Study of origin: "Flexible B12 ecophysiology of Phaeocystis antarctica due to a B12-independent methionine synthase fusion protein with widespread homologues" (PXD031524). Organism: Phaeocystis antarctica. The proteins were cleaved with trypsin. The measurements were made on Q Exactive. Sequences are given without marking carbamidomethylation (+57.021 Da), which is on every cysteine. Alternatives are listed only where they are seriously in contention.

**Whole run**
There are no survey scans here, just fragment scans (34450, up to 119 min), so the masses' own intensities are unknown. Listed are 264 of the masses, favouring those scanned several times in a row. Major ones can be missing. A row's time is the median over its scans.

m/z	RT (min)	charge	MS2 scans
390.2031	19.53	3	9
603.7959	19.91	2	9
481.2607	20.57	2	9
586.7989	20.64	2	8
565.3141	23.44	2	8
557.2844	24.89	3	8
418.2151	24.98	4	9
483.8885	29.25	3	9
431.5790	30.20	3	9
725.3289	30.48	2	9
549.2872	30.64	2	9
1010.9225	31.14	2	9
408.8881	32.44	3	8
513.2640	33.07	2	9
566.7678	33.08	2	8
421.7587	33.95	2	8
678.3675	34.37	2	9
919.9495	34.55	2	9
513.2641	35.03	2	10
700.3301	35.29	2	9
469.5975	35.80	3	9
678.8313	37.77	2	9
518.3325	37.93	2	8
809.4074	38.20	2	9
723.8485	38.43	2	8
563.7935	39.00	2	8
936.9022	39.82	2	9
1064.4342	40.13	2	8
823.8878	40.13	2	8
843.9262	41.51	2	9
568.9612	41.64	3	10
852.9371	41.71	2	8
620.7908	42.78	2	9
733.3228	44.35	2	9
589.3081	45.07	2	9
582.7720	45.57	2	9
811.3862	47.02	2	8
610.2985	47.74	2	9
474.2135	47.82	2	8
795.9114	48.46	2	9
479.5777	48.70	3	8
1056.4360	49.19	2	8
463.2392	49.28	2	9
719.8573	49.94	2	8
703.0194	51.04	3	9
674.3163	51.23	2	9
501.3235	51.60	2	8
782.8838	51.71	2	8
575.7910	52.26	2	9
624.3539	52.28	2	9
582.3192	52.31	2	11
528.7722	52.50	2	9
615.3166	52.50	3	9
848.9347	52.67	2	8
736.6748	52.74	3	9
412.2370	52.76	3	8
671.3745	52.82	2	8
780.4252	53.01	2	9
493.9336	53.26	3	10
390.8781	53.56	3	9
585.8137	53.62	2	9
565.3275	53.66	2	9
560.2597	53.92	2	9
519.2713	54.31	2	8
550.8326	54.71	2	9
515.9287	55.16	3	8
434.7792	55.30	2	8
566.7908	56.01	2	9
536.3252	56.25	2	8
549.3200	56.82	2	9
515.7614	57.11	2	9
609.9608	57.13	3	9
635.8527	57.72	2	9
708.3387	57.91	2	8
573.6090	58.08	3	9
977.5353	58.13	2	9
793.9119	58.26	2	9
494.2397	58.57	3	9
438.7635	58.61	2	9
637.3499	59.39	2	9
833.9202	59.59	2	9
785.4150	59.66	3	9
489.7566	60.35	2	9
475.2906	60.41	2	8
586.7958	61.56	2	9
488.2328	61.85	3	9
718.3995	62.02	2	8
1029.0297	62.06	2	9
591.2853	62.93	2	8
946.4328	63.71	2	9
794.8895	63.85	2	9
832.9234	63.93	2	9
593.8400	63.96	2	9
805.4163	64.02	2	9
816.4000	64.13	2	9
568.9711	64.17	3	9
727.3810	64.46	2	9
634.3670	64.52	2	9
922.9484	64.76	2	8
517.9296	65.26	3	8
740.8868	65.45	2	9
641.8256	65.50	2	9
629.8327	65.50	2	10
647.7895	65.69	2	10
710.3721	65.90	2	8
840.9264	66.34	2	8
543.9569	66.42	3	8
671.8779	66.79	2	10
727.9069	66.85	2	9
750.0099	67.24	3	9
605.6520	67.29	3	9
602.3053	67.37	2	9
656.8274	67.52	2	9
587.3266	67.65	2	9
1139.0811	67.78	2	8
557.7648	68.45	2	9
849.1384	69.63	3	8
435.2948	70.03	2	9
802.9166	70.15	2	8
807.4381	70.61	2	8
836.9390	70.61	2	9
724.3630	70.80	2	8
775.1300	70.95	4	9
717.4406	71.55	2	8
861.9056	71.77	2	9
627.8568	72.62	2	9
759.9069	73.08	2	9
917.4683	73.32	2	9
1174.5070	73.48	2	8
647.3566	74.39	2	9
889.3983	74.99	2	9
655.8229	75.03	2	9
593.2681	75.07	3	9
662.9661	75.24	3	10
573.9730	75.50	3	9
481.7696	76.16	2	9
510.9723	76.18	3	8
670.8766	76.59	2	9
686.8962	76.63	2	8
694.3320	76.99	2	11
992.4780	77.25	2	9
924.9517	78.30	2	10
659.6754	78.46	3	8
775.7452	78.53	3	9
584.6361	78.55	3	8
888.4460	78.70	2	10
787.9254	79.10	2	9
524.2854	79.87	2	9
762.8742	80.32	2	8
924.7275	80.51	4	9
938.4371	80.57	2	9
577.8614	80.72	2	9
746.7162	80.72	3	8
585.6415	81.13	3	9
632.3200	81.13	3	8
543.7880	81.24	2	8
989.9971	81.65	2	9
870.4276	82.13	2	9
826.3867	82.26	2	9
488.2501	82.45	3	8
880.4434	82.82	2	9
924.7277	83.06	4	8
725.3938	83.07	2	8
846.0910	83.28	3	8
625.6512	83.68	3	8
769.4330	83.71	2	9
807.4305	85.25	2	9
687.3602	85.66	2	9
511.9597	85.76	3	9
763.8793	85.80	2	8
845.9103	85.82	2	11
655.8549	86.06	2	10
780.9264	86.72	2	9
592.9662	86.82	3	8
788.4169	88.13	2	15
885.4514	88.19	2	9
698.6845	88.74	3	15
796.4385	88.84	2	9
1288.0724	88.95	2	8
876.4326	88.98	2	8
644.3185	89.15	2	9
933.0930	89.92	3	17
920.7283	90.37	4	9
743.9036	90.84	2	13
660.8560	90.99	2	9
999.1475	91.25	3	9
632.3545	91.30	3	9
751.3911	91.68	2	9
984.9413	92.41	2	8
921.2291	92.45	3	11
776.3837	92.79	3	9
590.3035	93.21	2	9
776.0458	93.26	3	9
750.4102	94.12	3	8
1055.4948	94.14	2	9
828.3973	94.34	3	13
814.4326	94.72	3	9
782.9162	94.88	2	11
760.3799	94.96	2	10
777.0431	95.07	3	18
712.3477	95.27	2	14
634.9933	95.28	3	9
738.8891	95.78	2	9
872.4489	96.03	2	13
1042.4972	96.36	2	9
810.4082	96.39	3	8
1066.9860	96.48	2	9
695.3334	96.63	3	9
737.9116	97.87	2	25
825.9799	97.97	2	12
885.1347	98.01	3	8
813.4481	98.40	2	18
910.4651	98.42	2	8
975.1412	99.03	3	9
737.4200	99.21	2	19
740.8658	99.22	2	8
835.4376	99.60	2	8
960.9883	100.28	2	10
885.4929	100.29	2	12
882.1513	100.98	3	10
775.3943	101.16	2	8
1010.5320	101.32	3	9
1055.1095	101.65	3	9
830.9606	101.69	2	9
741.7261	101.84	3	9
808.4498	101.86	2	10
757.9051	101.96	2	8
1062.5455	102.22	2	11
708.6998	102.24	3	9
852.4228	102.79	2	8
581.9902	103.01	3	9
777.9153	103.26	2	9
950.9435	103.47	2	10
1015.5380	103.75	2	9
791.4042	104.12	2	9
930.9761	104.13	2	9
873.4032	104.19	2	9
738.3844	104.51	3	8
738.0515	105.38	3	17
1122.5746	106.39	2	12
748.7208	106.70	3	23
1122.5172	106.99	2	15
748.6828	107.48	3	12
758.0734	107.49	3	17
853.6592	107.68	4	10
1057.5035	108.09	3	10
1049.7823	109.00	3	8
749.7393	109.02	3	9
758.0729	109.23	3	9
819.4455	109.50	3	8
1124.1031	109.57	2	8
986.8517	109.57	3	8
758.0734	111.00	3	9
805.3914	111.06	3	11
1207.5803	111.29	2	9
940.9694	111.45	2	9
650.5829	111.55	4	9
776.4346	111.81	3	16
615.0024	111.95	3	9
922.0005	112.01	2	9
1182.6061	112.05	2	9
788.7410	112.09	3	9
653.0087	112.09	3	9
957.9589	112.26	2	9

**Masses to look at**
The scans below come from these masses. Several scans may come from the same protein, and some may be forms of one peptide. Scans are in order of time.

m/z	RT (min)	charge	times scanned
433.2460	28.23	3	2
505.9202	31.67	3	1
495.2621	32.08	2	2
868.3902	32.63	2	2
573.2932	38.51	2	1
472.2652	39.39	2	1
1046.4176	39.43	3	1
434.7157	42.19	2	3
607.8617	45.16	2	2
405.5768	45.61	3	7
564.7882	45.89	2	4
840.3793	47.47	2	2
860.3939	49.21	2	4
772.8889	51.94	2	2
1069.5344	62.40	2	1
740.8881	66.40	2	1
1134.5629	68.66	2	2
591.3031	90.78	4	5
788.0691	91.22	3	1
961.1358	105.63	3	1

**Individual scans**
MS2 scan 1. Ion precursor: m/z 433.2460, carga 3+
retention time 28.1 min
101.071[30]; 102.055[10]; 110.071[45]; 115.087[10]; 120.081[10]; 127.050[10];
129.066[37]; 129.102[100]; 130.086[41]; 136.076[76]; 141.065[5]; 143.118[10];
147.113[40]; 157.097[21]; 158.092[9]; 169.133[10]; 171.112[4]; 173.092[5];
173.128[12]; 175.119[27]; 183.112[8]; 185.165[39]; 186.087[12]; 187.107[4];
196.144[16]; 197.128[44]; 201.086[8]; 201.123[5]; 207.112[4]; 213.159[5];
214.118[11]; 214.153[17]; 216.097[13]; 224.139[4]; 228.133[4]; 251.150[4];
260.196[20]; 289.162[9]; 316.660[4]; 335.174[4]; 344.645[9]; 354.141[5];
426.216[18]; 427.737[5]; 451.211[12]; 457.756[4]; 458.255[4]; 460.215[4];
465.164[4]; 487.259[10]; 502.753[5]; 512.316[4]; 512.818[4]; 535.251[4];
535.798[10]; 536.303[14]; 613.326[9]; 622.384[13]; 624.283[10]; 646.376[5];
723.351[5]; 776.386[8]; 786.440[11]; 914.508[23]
Annotation:
147.113	y1
260.196	y2
786.440	y7
914.508	y9
457.756	y9(2+)
535.798	y11(2+)
129.066	b2
228.133	b3
129.102	y1-H2O
130.086	y1-NH3
101.071	a2
214.118	int. GVG
216.097	int. GAS
102.055	immonium E
458.255	y9(2+) isotope
Peptide matches:
1) AGVGVGASGRPELK, probability 90%
Source protein: Uncharacterized protein (PANT1444_LOCUS5322, A0A7S0E8E1)

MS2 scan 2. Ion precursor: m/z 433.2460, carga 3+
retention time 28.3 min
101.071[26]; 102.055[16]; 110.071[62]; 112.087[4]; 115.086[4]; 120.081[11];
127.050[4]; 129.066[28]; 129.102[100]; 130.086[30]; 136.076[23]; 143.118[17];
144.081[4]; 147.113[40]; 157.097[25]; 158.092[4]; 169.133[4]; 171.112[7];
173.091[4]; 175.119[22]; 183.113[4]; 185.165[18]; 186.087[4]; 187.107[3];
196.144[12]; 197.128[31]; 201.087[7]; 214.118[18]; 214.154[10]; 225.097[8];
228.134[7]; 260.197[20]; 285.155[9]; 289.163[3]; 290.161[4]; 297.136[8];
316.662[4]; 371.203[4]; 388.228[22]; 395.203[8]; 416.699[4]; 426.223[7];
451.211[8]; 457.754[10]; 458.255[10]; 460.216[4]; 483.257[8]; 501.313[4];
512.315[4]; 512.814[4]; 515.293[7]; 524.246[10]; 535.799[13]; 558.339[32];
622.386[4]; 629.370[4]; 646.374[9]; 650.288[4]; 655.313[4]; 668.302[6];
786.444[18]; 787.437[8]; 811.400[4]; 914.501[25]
Same precursor as scan 1 and at about the same time. Recurring here: scan 1's b2, b3, y1, y2, y7, y9, y9(2+) and y11(2+).
Annotation:
147.113	y1
260.197	y2
786.444	y7
914.501	y9
457.754	y9(2+)
535.799	y11(2+)
129.066	b2
228.134	b3
285.155	b4
129.102	y1-H2O
130.086	y1-NH3
101.071	a2
214.118	int. GVG
102.055	immonium E
112.087	immonium R-NH3
458.255	y9(2+) isotope
Peptide matches:
1) AGVGVGASGRPELK, probability 99%
Source protein: Uncharacterized protein (PANT1444_LOCUS5322, A0A7S0E8E1)

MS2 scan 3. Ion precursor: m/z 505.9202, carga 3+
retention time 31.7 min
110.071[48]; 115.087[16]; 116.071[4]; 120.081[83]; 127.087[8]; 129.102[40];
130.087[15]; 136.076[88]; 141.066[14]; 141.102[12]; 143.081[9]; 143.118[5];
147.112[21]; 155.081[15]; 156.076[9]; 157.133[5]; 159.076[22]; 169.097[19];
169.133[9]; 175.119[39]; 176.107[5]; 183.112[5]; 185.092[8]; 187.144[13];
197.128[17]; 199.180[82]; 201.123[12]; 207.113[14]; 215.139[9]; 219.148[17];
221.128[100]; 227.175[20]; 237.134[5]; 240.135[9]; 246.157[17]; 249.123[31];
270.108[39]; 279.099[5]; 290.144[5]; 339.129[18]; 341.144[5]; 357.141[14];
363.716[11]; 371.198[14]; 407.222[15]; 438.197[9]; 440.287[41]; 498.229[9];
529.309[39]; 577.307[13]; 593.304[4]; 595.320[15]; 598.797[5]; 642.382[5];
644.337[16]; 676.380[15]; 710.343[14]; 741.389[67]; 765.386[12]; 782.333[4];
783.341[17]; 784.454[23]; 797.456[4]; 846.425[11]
Annotation:
147.112	y1
529.309	y4
644.337	y5
741.389	y6
371.198	y6(2+)
598.797	y11(2+)
249.123	b2
129.102	y1-H2O
130.087	y1-NH3
221.128	a2
270.108	int. PGD
341.144	int. APGD
357.141	int. PGDS
498.229	int. PDER
120.081	immonium F
Peptide matches:
1) TFAPGDSVPDERPK, probability 90%
Source protein: Uncharacterized protein (PANT1444_LOCUS10770, A0A7S0EMK1)

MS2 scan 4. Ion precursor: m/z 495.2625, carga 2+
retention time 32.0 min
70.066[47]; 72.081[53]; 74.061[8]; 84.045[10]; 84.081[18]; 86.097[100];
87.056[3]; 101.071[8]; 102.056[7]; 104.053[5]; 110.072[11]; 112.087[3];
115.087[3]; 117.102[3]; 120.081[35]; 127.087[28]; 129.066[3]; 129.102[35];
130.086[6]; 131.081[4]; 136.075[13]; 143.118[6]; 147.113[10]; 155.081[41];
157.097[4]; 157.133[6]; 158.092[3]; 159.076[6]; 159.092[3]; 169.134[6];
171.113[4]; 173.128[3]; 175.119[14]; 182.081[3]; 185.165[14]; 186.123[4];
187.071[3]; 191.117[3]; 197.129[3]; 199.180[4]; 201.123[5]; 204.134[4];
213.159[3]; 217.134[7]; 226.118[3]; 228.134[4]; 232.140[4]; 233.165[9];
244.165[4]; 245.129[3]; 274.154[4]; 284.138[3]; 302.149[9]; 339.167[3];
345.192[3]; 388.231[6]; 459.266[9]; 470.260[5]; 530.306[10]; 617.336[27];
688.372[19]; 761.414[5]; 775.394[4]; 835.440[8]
Annotation:
175.119	y1
232.140	y2
388.231	y4
459.266	y5
530.306	y6
617.336	y7
688.372	y8
835.440	y9
155.081	b2
302.149	b3
158.092	y1-NH3
284.138	b3-H2O
127.087	a2
274.154	a3
101.071	int. AG-CO
129.066	int. AG
129.102	int. GV-CO
131.081	int. AS-CO
157.097	int. GV
159.076	int. AS
217.134	int. PF-CO
228.134	int. AGV
245.129	int. PF
70.066	immonium P
72.081	immonium V
112.087	immonium R-NH3
120.081	immonium F
Peptide matches:
1) GPFASAAGVGR, probability 99%
Source protein: Uncharacterized protein (PANT1444_LOCUS14181, A0A7S0EWV7)

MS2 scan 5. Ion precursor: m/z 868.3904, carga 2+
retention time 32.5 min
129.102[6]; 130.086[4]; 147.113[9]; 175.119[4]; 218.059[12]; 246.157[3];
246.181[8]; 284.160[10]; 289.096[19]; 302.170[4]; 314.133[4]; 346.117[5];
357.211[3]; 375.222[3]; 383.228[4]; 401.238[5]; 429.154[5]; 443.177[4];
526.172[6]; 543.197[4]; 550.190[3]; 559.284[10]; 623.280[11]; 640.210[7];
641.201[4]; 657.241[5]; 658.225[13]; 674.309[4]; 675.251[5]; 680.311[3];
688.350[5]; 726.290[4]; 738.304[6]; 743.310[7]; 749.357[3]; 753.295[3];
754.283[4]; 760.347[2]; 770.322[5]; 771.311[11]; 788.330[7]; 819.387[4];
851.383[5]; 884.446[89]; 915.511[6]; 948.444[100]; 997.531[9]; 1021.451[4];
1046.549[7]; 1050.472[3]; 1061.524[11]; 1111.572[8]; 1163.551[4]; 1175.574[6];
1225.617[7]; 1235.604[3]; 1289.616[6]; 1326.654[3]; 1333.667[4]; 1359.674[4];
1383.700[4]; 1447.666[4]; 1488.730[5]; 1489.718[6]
Annotation:
175.119	y1
246.157	y2
623.280	y5
738.304	y6
851.383	y7
948.444	y8
1061.524	y9
1175.574	y10
1289.616	y11
1447.666	y13
218.059	b2
289.096	b3
346.117	b4
675.251	b7
788.330	b8
559.284	y5-CH4SO
674.309	y6-CH4SO
884.446	y8-CH4SO
997.531	y9-CH4SO
1111.572	y10-CH4SO
1225.617	y11-CH4SO
1326.654	y12-CH4SO
429.154	b5-H2O
543.197	b6-H2O
657.241	b7-H2O
658.225	b7-NH3
770.322	b8-H2O
771.311	b8-NH3
Peptide matches:
1) CGAGTNNIPIDEM(ox)TAR, probability 99%
Source protein: Phosphoglycerate dehydrogenase (PANT1444_LOCUS9812, A0A7S0ELT1)

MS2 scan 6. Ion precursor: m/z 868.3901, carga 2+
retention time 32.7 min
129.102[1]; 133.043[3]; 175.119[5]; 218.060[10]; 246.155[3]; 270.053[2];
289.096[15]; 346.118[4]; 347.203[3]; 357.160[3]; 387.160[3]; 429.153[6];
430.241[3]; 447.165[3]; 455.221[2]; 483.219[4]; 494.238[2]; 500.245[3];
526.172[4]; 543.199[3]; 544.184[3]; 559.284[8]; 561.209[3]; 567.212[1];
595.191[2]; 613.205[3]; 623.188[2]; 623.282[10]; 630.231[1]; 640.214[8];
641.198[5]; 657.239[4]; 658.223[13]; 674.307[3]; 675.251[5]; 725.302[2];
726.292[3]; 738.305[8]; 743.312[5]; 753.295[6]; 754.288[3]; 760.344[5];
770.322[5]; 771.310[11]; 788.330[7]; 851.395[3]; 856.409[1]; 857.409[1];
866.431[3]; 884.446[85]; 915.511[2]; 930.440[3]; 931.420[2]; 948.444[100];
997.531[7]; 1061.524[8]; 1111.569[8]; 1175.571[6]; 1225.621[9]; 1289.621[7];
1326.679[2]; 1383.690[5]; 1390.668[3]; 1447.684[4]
Same precursor as scan 5 and at about the same time. The peaks in common include scan 5's y5, y6, y7, y8, y9, y10, y11 and y13.
Annotation:
175.119	y1
246.155	y2
347.203	y3
494.238	y4
623.282	y5
738.305	y6
851.395	y7
948.444	y8
1061.524	y9
1175.571	y10
1289.621	y11
1390.668	y12
1447.684	y13
218.060	b2
289.096	b3
346.118	b4
447.165	b5
561.209	b6
675.251	b7
788.330	b8
430.241	y4-CH4SO
559.284	y5-CH4SO
674.307	y6-CH4SO
884.446	y8-CH4SO
930.440	y8-H2O
931.420	y8-NH3
997.531	y9-CH4SO
1111.569	y10-CH4SO
1225.621	y11-CH4SO
1383.690	y13-CH4SO
429.153	b5-H2O
543.199	b6-H2O
544.184	b6-NH3
657.239	b7-H2O
658.223	b7-NH3
770.322	b8-H2O
771.310	b8-NH3
133.043	a1
760.344	a8
387.160	int. GTNN
Peptide matches:
1) CGAGTNNIPIDEM(ox)TAR, probability 99%
Source protein: Phosphoglycerate dehydrogenase (PANT1444_LOCUS9812, A0A7S0ELT1)

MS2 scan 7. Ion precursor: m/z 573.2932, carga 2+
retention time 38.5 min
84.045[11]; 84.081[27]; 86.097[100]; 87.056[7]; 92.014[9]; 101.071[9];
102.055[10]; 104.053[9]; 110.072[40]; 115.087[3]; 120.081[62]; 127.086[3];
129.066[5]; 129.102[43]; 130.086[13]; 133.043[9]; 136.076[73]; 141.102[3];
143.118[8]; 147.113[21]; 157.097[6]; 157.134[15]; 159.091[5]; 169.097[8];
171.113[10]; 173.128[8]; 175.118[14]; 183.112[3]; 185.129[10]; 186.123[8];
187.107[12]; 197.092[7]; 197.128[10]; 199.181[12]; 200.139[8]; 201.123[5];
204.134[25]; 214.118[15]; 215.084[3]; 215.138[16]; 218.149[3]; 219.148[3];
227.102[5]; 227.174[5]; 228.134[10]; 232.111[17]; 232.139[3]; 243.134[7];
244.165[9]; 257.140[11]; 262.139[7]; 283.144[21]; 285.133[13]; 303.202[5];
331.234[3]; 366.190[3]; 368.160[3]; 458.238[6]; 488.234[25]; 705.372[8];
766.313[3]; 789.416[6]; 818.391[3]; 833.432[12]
Annotation:
147.113	y1
204.134	y2
303.202	y3
285.133	b2
129.102	y1-H2O
130.086	y1-NH3
186.123	y2-H2O
187.107	y2-NH3
366.190	b3-H2O
257.140	a2
84.045	immonium E-H2O
84.081	immonium K-NH3
86.097	immonium L/I
102.055	immonium E
110.072	immonium H
120.081	immonium F
133.043	immonium C(cam)
Peptide matches:
1) HFVGCELVGK, probability 98%
Source protein: Phosphoglycerate dehydrogenase (PANT1444_LOCUS9812, A0A7S0ELT1)

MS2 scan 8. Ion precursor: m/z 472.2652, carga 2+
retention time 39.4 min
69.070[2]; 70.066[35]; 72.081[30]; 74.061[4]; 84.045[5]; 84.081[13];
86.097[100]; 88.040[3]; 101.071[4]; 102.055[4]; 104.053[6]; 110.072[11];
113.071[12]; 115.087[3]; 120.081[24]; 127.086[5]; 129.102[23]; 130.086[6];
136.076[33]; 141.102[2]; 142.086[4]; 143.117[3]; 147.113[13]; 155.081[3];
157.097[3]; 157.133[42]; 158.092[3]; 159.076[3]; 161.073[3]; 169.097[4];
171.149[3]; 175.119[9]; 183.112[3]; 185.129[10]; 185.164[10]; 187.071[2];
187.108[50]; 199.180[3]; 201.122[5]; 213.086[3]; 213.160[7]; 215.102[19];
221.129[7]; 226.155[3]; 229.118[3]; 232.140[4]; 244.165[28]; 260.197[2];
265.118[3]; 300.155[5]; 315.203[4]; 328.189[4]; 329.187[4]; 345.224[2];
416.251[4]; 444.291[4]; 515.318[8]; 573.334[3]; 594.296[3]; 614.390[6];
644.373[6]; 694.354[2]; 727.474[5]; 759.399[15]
Annotation:
175.119	y1
232.140	y2
345.224	y3
444.291	y4
573.334	y5
644.373	y6
759.399	y7
185.129	b2
300.155	b3
158.092	y1-NH3
157.133	a2
72.081	immonium V
84.045	immonium E-H2O
86.097	immonium L/I
88.040	immonium D
102.055	immonium E
Peptide matches:
1) AIDAEVLGR, probability 95%
Source protein: Phosphoglycerate dehydrogenase (PANT1444_LOCUS9812, A0A7S0ELT1)

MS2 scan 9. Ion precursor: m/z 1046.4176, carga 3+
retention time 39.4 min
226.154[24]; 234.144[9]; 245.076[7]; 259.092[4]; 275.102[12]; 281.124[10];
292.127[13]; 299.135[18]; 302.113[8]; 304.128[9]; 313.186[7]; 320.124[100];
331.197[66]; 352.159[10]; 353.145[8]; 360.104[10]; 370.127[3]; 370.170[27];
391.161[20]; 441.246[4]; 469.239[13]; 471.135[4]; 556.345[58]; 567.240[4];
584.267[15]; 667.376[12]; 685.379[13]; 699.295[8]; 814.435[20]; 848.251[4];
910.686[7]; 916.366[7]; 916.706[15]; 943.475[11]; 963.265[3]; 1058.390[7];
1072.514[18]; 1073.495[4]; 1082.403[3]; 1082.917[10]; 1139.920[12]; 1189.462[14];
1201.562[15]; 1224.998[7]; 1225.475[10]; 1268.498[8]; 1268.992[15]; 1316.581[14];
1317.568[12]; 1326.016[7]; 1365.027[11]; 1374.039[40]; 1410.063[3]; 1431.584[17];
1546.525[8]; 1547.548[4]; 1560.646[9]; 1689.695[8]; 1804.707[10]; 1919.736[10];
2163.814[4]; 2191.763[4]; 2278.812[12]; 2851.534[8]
Annotation:
234.144	y2
331.197	y3
556.345	y5
685.379	y6
814.435	y7
943.475	y8
1072.514	y9
1201.562	y10
1316.581	y11
1431.584	y12
1560.646	y13
1689.695	y14
1804.707	y15
1919.736	y16
2163.814	y18
1082.403	y18(2+)
2278.812	y19
1139.920	y19(2+)
1189.462	y20(2+)
1224.998	y21(2+)
1268.498	y22(2+)
1374.039	y24(2+)
320.124	b3
391.161	b4
313.186	y3-H2O
667.376	y6-H2O
1365.027	y24-H2O(2+)
302.113	b3-H2O
292.127	a3
226.154	int. PK
245.076	int. DE
259.092	int. EE
281.124	int. PNS-H2O
299.135	int. PNS
360.104	int. DDE
370.170	int. APNS
469.239	int. PNSAV
584.267	int. PNSAVD
1268.992	y22(2+) isotope
Peptide matches:
1) DGFAPNSAVDDEDDEEDDEEEEEPKPSK, probability 99%
Source protein: Uncharacterized protein (PANT1444_LOCUS7594, A0A7S0EHN4)

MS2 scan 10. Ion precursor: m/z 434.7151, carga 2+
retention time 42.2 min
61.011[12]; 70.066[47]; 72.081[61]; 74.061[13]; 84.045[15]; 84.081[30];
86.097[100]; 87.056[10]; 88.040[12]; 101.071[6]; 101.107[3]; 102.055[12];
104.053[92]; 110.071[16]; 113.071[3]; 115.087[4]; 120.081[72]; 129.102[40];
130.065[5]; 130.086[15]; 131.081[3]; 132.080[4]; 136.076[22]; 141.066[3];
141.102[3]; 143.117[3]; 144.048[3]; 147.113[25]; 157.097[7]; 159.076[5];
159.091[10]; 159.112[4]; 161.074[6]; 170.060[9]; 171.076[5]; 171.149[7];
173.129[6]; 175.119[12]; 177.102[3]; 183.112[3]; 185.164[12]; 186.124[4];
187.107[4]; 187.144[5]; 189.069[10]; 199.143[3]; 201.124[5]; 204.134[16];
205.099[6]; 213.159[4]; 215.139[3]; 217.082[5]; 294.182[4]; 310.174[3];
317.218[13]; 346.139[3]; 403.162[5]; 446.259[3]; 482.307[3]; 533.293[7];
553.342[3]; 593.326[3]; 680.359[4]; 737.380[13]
Annotation:
147.113	y1
204.134	y2
317.218	y3
446.259	y4
533.293	y5
680.359	y6
737.380	y7
189.069	b2
129.102	y1-H2O
130.086	y1-NH3
186.124	y2-H2O
187.107	y2-NH3
161.074	a2
177.102	int. GF-CO
205.099	int. GF
217.082	int. SE
84.045	immonium E-H2O
84.081	immonium K-NH3
86.097	immonium L/I
101.107	immonium K
102.055	immonium E
104.053	immonium M
120.081	immonium F
Peptide matches:
1) MGFSELGK, probability 99%
Source protein: Uncharacterized protein (PANT1444_LOCUS7594, A0A7S0EHN4)

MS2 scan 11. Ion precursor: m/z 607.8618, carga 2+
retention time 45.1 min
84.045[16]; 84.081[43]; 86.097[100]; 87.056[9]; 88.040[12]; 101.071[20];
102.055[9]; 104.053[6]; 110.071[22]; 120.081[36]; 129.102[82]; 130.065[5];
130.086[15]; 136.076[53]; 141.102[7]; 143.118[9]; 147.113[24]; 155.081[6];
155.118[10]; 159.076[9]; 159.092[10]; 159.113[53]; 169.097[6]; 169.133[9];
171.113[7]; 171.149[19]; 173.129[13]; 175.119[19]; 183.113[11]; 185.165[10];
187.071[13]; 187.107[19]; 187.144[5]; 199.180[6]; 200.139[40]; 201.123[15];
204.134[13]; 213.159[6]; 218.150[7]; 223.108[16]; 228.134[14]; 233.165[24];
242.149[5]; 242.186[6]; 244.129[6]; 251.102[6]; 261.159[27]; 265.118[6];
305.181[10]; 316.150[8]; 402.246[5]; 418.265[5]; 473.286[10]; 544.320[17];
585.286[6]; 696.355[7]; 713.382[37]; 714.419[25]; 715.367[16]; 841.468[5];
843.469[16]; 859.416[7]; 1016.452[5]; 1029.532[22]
Annotation:
147.113	y1
204.134	y2
713.382	y7
261.159	b2
129.102	y1-H2O
130.086	y1-NH3
187.107	y2-NH3
696.355	y7-NH3
233.165	a2
316.150	int. DTV
84.081	immonium K-NH3
86.097	immonium L/I
88.040	immonium D
120.081	immonium F
Peptide matches:
1) LFIKPPDTVGK, probability 99%
Source protein: Uncharacterized protein (PANT1444_LOCUS7594, A0A7S0EHN4)

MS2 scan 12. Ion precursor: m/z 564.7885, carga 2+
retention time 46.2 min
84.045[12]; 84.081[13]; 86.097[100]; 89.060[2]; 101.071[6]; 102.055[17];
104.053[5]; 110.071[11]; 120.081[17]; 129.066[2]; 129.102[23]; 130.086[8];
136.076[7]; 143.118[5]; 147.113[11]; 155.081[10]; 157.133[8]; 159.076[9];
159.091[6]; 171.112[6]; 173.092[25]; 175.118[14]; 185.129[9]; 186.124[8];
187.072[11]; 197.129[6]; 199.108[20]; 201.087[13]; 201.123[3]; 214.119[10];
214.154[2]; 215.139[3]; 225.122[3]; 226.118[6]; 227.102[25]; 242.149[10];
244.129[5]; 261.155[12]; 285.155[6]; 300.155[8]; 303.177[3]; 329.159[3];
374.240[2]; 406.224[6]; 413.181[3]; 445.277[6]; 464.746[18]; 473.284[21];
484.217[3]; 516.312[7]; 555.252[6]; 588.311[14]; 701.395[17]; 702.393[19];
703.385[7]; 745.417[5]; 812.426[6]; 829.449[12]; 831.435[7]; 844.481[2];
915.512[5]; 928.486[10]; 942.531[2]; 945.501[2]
Annotation:
147.113	y1
261.155	y2
374.240	y3
445.277	y4
516.312	y5
702.393	y6
831.435	y7
928.486	y8
464.746	y8(2+)
201.087	b2
129.102	y1-H2O
130.086	y1-NH3
244.129	y2-NH3
173.092	a2
329.159	int. WAA
413.181	int. PEW
484.217	int. PEWA
555.252	int. PEWAA
84.045	immonium E-H2O
84.081	immonium K-NH3
86.097	immonium L/I
102.055	immonium E
159.091	immonium W
Peptide matches:
1) AEPEWAALNK, probability 99%
Source protein: Uncharacterized protein (PANT1444_LOCUS14181, A0A7S0EWV7)

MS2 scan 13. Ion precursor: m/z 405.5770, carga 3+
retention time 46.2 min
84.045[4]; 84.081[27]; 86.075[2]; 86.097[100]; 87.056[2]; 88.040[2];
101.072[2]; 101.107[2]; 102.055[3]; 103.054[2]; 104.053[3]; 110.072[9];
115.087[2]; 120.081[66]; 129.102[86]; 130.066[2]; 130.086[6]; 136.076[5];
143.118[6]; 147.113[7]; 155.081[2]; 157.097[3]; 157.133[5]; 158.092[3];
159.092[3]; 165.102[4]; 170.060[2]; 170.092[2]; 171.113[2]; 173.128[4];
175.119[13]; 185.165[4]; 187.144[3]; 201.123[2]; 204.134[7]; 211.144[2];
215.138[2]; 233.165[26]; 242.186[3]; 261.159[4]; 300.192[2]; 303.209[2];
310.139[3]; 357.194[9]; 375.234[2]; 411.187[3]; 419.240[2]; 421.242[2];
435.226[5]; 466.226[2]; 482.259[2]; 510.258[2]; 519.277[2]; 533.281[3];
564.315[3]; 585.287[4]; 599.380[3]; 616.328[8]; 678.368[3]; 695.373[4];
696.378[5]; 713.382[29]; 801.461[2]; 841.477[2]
Same neutral mass as scan 11, at another charge. Recurring here: that scan's b2, y1, y2 and y7.
Annotation:
147.113	y1
204.134	y2
519.277	y5
616.328	y6
713.382	y7
357.194	y7(2+)
841.477	y8
421.242	y8(2+)
261.159	b2
129.102	y1-H2O
130.086	y1-NH3
695.373	y7-H2O
233.165	a2
157.097	int. VG
173.128	int. TV-CO
201.123	int. TV
242.186	int. IK
310.139	int. PPD
411.187	int. PPDT
510.258	int. PPDTV
84.081	immonium K-NH3
86.097	immonium L/I
88.040	immonium D
101.107	immonium K
120.081	immonium F
Peptide matches:
1) LFIKPPDTVGK, probability 99%
Source protein: Uncharacterized protein (PANT1444_LOCUS7594, A0A7S0EHN4)

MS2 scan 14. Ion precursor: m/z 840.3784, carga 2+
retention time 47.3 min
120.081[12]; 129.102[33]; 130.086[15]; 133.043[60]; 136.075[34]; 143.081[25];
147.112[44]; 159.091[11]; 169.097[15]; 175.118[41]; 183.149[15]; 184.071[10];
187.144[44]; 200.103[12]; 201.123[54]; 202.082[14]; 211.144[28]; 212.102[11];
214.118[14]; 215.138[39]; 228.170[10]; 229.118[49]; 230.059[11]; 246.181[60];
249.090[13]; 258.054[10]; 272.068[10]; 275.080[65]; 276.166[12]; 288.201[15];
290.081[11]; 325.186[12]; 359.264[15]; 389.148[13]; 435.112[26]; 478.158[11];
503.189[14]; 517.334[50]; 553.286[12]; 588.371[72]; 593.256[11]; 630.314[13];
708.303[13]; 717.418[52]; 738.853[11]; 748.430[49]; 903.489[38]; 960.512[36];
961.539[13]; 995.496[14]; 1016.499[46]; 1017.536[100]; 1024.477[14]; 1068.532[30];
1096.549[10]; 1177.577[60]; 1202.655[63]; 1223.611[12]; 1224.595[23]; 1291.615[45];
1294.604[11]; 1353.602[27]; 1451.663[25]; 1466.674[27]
Annotation:
147.112	y1
246.181	y2
359.264	y3
517.334	y5
588.371	y6
717.418	y7
903.489	y8
960.512	y9
1017.536	y10
1177.577	y11
1291.615	y12
229.118	b2
389.148	b3
503.189	b4
129.102	y1-H2O
130.086	y1-NH3
228.170	y2-H2O
201.123	a2
187.144	int. TI-CO
215.138	int. TI
272.068	int. EC-H2O
275.080	int. CN
290.081	int. EC
435.112	int. CNC
133.043	immonium C(cam)
159.091	immonium W
Peptide matches:
1) VECNCGGWEAGTIVK, probability 99%
Source protein: CobW/HypB/UreG nucleotide-binding domain-containing protein (PANT1444_LOCUS3767, A0A7S0HD81)

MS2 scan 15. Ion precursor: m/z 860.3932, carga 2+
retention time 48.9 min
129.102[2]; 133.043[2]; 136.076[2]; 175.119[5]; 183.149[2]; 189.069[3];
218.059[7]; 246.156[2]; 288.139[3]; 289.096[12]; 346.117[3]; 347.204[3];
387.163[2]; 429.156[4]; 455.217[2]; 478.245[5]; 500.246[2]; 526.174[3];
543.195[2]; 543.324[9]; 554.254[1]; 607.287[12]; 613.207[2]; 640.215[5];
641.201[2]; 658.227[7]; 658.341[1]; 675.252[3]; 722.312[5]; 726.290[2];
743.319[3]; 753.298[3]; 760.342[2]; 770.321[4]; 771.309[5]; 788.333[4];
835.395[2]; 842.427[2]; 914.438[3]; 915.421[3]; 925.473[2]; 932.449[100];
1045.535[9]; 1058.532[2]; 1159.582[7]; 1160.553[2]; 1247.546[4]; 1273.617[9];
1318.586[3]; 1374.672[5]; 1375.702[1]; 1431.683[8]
Relative to scan 6, the neutral mass is about 15.99 Da lighter. The peaks in common include that scan's b2, b3, b4, b7, b8, y1, y2 and y3. Shifted by that mass: that scan's y4 to 478.245, y5 to 607.287, y6 to 722.312, y7 to 835.395, y8 to 932.449.
Annotation:
175.119	y1
246.156	y2
347.204	y3
478.245	y4
607.287	y5
722.312	y6
835.395	y7
932.449	y8
1045.535	y9
1159.582	y10
1273.617	y11
1374.672	y12
1431.683	y13
218.059	b2
289.096	b3
346.117	b4
675.252	b7
788.333	b8
914.438	y8-H2O
915.421	y8-NH3
429.156	b5-H2O
543.195	b6-H2O
658.227	b7-NH3
770.321	b8-H2O
771.309	b8-NH3
133.043	a1
760.342	a8
387.163	int. GTNN
Peptide matches:
1) CGAGTNNIPIDEMTAR, probability 99%
Source protein: Phosphoglycerate dehydrogenase (PANT1444_LOCUS9812, A0A7S0ELT1)

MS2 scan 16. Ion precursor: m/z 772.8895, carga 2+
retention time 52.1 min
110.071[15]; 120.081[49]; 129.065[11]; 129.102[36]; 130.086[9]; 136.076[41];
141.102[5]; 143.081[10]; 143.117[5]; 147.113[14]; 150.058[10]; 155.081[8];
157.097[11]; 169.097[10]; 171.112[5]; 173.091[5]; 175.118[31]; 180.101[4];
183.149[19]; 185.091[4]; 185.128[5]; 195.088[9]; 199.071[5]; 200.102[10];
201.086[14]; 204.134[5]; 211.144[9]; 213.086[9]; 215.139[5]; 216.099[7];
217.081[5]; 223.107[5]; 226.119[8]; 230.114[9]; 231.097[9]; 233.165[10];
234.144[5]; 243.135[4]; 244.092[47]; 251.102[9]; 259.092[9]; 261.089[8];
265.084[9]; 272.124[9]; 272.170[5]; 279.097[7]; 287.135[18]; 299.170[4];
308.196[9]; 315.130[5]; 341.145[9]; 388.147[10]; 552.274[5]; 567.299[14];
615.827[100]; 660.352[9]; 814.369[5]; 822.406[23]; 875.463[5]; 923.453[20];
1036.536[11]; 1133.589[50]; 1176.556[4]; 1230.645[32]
Annotation:
175.118	y1
822.406	y7
923.453	y8
1036.536	y9
1133.589	y10
567.299	y10(2+)
1230.645	y11
615.827	y11(2+)
129.065	b2
244.092	b3
315.130	b4
287.135	y2-NH3
875.463	b10-H2O
216.099	a3
141.102	int. AP-CO
143.117	int. GL-CO
169.097	int. AP
171.112	int. GL
183.149	int. PL-CO
185.128	int. LA
211.144	int. PL
215.139	int. LT
308.196	int. PPL
341.145	int. GDAP
136.076	immonium Y
Peptide matches:
1) AGDAPPLTGLAYNER, probability 99%
Source protein: Uncharacterized protein (PANT1444_LOCUS5322, A0A7S0E8E1)

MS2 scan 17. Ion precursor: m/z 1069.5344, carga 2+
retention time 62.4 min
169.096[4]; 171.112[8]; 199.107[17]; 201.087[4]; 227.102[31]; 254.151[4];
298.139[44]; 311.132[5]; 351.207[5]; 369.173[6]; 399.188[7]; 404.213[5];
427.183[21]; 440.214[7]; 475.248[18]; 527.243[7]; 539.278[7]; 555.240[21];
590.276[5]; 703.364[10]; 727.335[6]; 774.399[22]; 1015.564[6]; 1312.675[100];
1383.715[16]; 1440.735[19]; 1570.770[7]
Annotation:
404.213	y4
475.248	y5
590.276	y6
703.364	y7
774.399	y8
1312.675	y14
1383.715	y15
1440.735	y16
171.112	b2
254.151	b3-H2O
351.207	b4-H2O
169.096	int. AP
199.107	int. TP
201.087	int. EA
227.102	int. PE
298.139	int. PEA
399.188	int. TPEA
427.183	int. PEAE
440.214	int. PAEAA
539.278	int. PAEAAV
555.240	int. PEAEGA
Peptide matches:
1) AVTPEAEGAPAEAAVALDADAAK, probability 90%
Source protein: 3-ketoacyl-CoA synthase (PANT1444_LOCUS13245, A0A7S0EUA9)

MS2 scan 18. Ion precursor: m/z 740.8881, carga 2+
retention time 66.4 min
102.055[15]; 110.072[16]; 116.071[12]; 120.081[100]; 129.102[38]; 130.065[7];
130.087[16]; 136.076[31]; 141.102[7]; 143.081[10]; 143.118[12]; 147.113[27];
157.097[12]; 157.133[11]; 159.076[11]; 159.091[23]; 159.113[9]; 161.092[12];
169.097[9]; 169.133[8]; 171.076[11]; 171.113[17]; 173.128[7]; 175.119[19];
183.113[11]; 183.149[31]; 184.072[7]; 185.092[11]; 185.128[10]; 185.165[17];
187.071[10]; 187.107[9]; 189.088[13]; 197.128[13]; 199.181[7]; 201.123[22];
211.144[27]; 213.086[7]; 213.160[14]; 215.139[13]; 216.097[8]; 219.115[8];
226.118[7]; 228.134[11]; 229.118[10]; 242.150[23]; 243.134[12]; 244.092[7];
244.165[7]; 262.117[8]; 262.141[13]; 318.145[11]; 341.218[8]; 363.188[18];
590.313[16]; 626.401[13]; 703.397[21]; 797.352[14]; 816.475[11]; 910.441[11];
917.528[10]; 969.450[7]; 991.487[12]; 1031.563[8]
Annotation:
147.113	y1
262.141	y2
363.188	y3
590.313	y5
703.397	y6
816.475	y7
917.528	y8
1031.563	y9
189.088	b2
129.102	y1-H2O
130.087	y1-NH3
171.076	b2-H2O
318.145	b3-H2O
161.092	a2
341.218	int. IIN
120.081	immonium F
Peptide matches:
1) STFNNTIINITDK, probability 99%
Source protein: Small ribosomal subunit protein uS11c (rps11, G9FI80)

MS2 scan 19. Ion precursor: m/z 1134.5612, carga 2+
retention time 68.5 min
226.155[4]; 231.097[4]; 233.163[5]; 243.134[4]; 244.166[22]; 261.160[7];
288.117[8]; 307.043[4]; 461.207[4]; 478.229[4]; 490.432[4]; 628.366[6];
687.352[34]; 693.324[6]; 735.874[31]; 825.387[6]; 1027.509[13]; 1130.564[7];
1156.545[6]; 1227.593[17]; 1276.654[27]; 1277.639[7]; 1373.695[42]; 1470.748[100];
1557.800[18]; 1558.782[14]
Annotation:
244.166	y2
628.366	y6
1276.654	y12
1373.695	y13
687.352	y13(2+)
1470.748	y14
735.874	y14(2+)
261.160	b2
226.155	y2-H2O
693.324	b6-H2O
233.163	a2
231.097	int. TE
243.134	int. IE
288.117	int. TEG
478.229	int. PPPGE
Peptide matches:
1) LFTEGYSPPPGETYTAIEAPK, probability 90%
Source protein: NADH-quinone oxidoreductase subunit D domain-containing protein (PANT1444_LOCUS10860, A0A7S0ENY5)

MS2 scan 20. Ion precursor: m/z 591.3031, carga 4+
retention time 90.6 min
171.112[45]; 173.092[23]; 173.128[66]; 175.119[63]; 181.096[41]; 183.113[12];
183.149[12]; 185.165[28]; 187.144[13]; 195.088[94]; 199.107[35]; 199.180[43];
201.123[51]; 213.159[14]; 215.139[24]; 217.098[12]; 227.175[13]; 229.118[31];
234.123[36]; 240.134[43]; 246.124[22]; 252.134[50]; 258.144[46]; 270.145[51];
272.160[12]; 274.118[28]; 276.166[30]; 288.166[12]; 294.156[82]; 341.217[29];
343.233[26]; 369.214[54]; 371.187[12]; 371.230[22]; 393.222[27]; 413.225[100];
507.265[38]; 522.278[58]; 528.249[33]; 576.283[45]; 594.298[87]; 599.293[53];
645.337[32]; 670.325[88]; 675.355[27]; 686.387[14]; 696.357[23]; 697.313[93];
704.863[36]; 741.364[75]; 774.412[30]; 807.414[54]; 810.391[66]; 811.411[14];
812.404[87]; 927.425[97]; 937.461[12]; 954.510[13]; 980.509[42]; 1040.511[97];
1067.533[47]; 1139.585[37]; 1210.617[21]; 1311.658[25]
Annotation:
175.119	y1
276.166	y2
413.225	y3
528.249	y4
599.293	y5
670.325	y6
741.364	y7
371.187	y7(2+)
812.404	y8
927.425	y9
1040.511	y10
1139.585	y11
1210.617	y12
1311.658	y13
704.863	y14(2+)
195.088	b2
294.156	b3
393.222	b4
507.265	b5
594.298	b6
807.414	b8
811.411	b16(2+)
696.357	b21(3+)
576.283	b6-H2O
675.355	b7-H2O
937.461	b9-NH3
171.112	int. AV
173.092	int. TA
181.096	int. PT-H2O
185.165	int. VL-CO
199.107	int. PT
201.123	int. LD-CO
213.159	int. VL
229.118	int. LD
252.134	int. PTA-H2O
270.145	int. PTA
272.160	int. TAV
369.214	int. PTAV
Peptide matches:
1) GHVVNSVNFPTAVLDAAAADHTR, probability 99%
Source protein: Phosphoglycerate dehydrogenase (PANT1444_LOCUS9812, A0A7S0ELT1)

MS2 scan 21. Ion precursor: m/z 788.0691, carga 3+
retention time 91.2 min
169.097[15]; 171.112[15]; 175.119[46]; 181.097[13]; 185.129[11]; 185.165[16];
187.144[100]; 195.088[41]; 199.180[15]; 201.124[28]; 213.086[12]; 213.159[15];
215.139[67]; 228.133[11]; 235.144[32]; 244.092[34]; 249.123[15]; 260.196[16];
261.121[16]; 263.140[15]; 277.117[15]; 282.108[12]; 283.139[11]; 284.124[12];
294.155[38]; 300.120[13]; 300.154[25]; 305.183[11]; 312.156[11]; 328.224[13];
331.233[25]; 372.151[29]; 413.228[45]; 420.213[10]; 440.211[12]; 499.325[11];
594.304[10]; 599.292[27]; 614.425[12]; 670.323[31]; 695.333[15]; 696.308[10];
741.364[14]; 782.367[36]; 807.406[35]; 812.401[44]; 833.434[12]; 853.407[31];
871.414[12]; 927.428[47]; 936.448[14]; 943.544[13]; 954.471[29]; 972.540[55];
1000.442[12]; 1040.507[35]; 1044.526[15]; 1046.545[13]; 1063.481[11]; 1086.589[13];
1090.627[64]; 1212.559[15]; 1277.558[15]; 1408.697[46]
The same neutral mass as scan 20, in a different charge state. The peaks in common include that scan's y1, y3, y5, y6, y7, y8, y9 and y10.
Annotation:
175.119	y1
413.228	y3
599.292	y5
300.154	y5(2+)
670.323	y6
741.364	y7
812.401	y8
927.428	y9
1040.507	y10
1408.697	y14
195.088	b2
294.155	b3
594.304	b6
807.406	b8
954.471	b9
Peptide matches:
1) GHVVNSVNFPTAVLDAAAADHTR, probability 99%
Source protein: Phosphoglycerate dehydrogenase (PANT1444_LOCUS9812, A0A7S0ELT1)

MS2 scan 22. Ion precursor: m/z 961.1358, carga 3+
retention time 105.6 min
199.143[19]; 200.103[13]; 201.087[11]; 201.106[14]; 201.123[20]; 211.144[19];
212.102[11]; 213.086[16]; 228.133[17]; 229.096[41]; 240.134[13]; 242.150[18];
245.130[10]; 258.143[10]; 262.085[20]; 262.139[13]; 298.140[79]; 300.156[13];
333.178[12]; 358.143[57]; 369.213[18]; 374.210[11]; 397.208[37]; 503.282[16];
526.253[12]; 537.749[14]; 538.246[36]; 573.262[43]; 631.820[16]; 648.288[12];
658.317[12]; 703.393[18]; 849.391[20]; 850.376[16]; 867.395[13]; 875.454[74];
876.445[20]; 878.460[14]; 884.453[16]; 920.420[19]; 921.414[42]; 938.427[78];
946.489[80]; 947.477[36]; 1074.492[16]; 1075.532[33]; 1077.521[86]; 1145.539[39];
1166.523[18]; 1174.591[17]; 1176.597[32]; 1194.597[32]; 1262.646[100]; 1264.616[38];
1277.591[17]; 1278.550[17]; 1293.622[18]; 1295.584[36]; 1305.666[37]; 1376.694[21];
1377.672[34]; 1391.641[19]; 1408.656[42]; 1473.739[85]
Annotation:
262.139	y2
333.178	y3
503.282	y5
703.393	y7
875.454	y9
946.489	y10
1077.521	y11
1176.597	y12
1376.694	y14
1473.739	y15
867.395	b9
938.427	b10
1166.523	b12
1295.584	b13
648.288	b13(2+)
1408.656	b14
1264.616	y26-NH3(2+)
849.391	b9-H2O
850.376	b9-NH3
920.420	b10-H2O
921.414	b10-NH3
1278.550	b13-NH3
1391.641	b14-NH3
201.087	int. AE
201.123	int. VT
211.144	int. LP
240.134	int. GVT-H2O
242.150	int. GLA
258.143	int. GVT
298.140	int. PAE
300.156	int. AEV
358.143	int. PME
397.208	int. PAEV
Peptide matches:
1) QHAGGVTTDAPMELPAEVMAGDLSGLADK, probability 90%
Source protein: Uncharacterized protein (PANT1444_LOCUS14181, A0A7S0EWV7)

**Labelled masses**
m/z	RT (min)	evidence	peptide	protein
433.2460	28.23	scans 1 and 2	AGVGVGASGRPELK	Uncharacterized protein (A0A7S0E8E1)
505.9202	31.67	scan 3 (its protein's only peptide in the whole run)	TFAPGDSVPDERPK	Uncharacterized protein (A0A7S0EMK1) (rests on one peptide)
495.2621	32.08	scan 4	GPFASAAGVGR	Uncharacterized protein (A0A7S0EWV7)
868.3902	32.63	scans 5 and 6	CGAGTNNIPIDEM(ox)TAR	Phosphoglycerate dehydrogenase (A0A7S0ELT1)
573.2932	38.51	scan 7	HFVGCELVGK	Phosphoglycerate dehydrogenase (A0A7S0ELT1)
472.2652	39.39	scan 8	AIDAEVLGR	Phosphoglycerate dehydrogenase (A0A7S0ELT1)
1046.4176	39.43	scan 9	DGFAPNSAVDDEDDEEDDEEEEEPKPSK	Uncharacterized protein (A0A7S0EHN4)
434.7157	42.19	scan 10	MGFSELGK	Uncharacterized protein (A0A7S0EHN4)
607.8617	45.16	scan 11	LFIKPPDTVGK	Uncharacterized protein (A0A7S0EHN4)
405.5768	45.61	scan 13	LFIKPPDTVGK	Uncharacterized protein (A0A7S0EHN4)
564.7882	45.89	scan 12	AEPEWAALNK	Uncharacterized protein (A0A7S0EWV7)
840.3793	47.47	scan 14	VECNCGGWEAGTIVK	CobW/HypB/UreG nucleotide-binding domain-containing protein (A0A7S0HD81)
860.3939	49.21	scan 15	CGAGTNNIPIDEMTAR	Phosphoglycerate dehydrogenase (A0A7S0ELT1)
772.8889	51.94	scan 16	AGDAPPLTGLAYNER	Uncharacterized protein (A0A7S0E8E1)
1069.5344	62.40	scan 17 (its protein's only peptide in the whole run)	AVTPEAEGAPAEAAVALDADAAK	3-ketoacyl-CoA synthase (A0A7S0EUA9) (rests on one peptide)
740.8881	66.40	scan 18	STFNNTIINITDK	rps11
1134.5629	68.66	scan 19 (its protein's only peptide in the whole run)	LFTEGYSPPPGETYTAIEAPK	NADH-quinone oxidoreductase subunit D domain-containing protein (A0A7S0ENY5) (rests on one peptide)
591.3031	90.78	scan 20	GHVVNSVNFPTAVLDAAAADHTR	Phosphoglycerate dehydrogenase (A0A7S0ELT1)
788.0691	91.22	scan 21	GHVVNSVNFPTAVLDAAAADHTR	Phosphoglycerate dehydrogenase (A0A7S0ELT1)
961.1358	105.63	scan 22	QHAGGVTTDAPMELPAEVMAGDLSGLADK	Uncharacterized protein (A0A7S0EWV7)

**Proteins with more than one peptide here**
- Scans 1, 2 and 16: 2 peptides of Uncharacterized protein (PANT1444_LOCUS5322, A0A7S0E8E1). These scans cover residues 111-124 and 304-318 of its 324 residues.
- Scans 4, 12 and 22: 3 peptides of Uncharacterized protein (PANT1444_LOCUS14181, A0A7S0EWV7). These scans cover residues 20-40 and 50-78 of its 103 residues.
- Scans 5, 6, 7, 8, 15, 20 and 21: 4 peptides of Phosphoglycerate dehydrogenase (PANT1444_LOCUS9812, A0A7S0ELT1). These scans cover residues 45-60, 122-131, 205-213 and 293-315 of its 409 residues.
- Scans 9, 10, 11 and 13: 3 peptides of Uncharacterized protein (PANT1444_LOCUS7594, A0A7S0EHN4). These scans cover residues 667-677 and 687-722 of its 724 residues.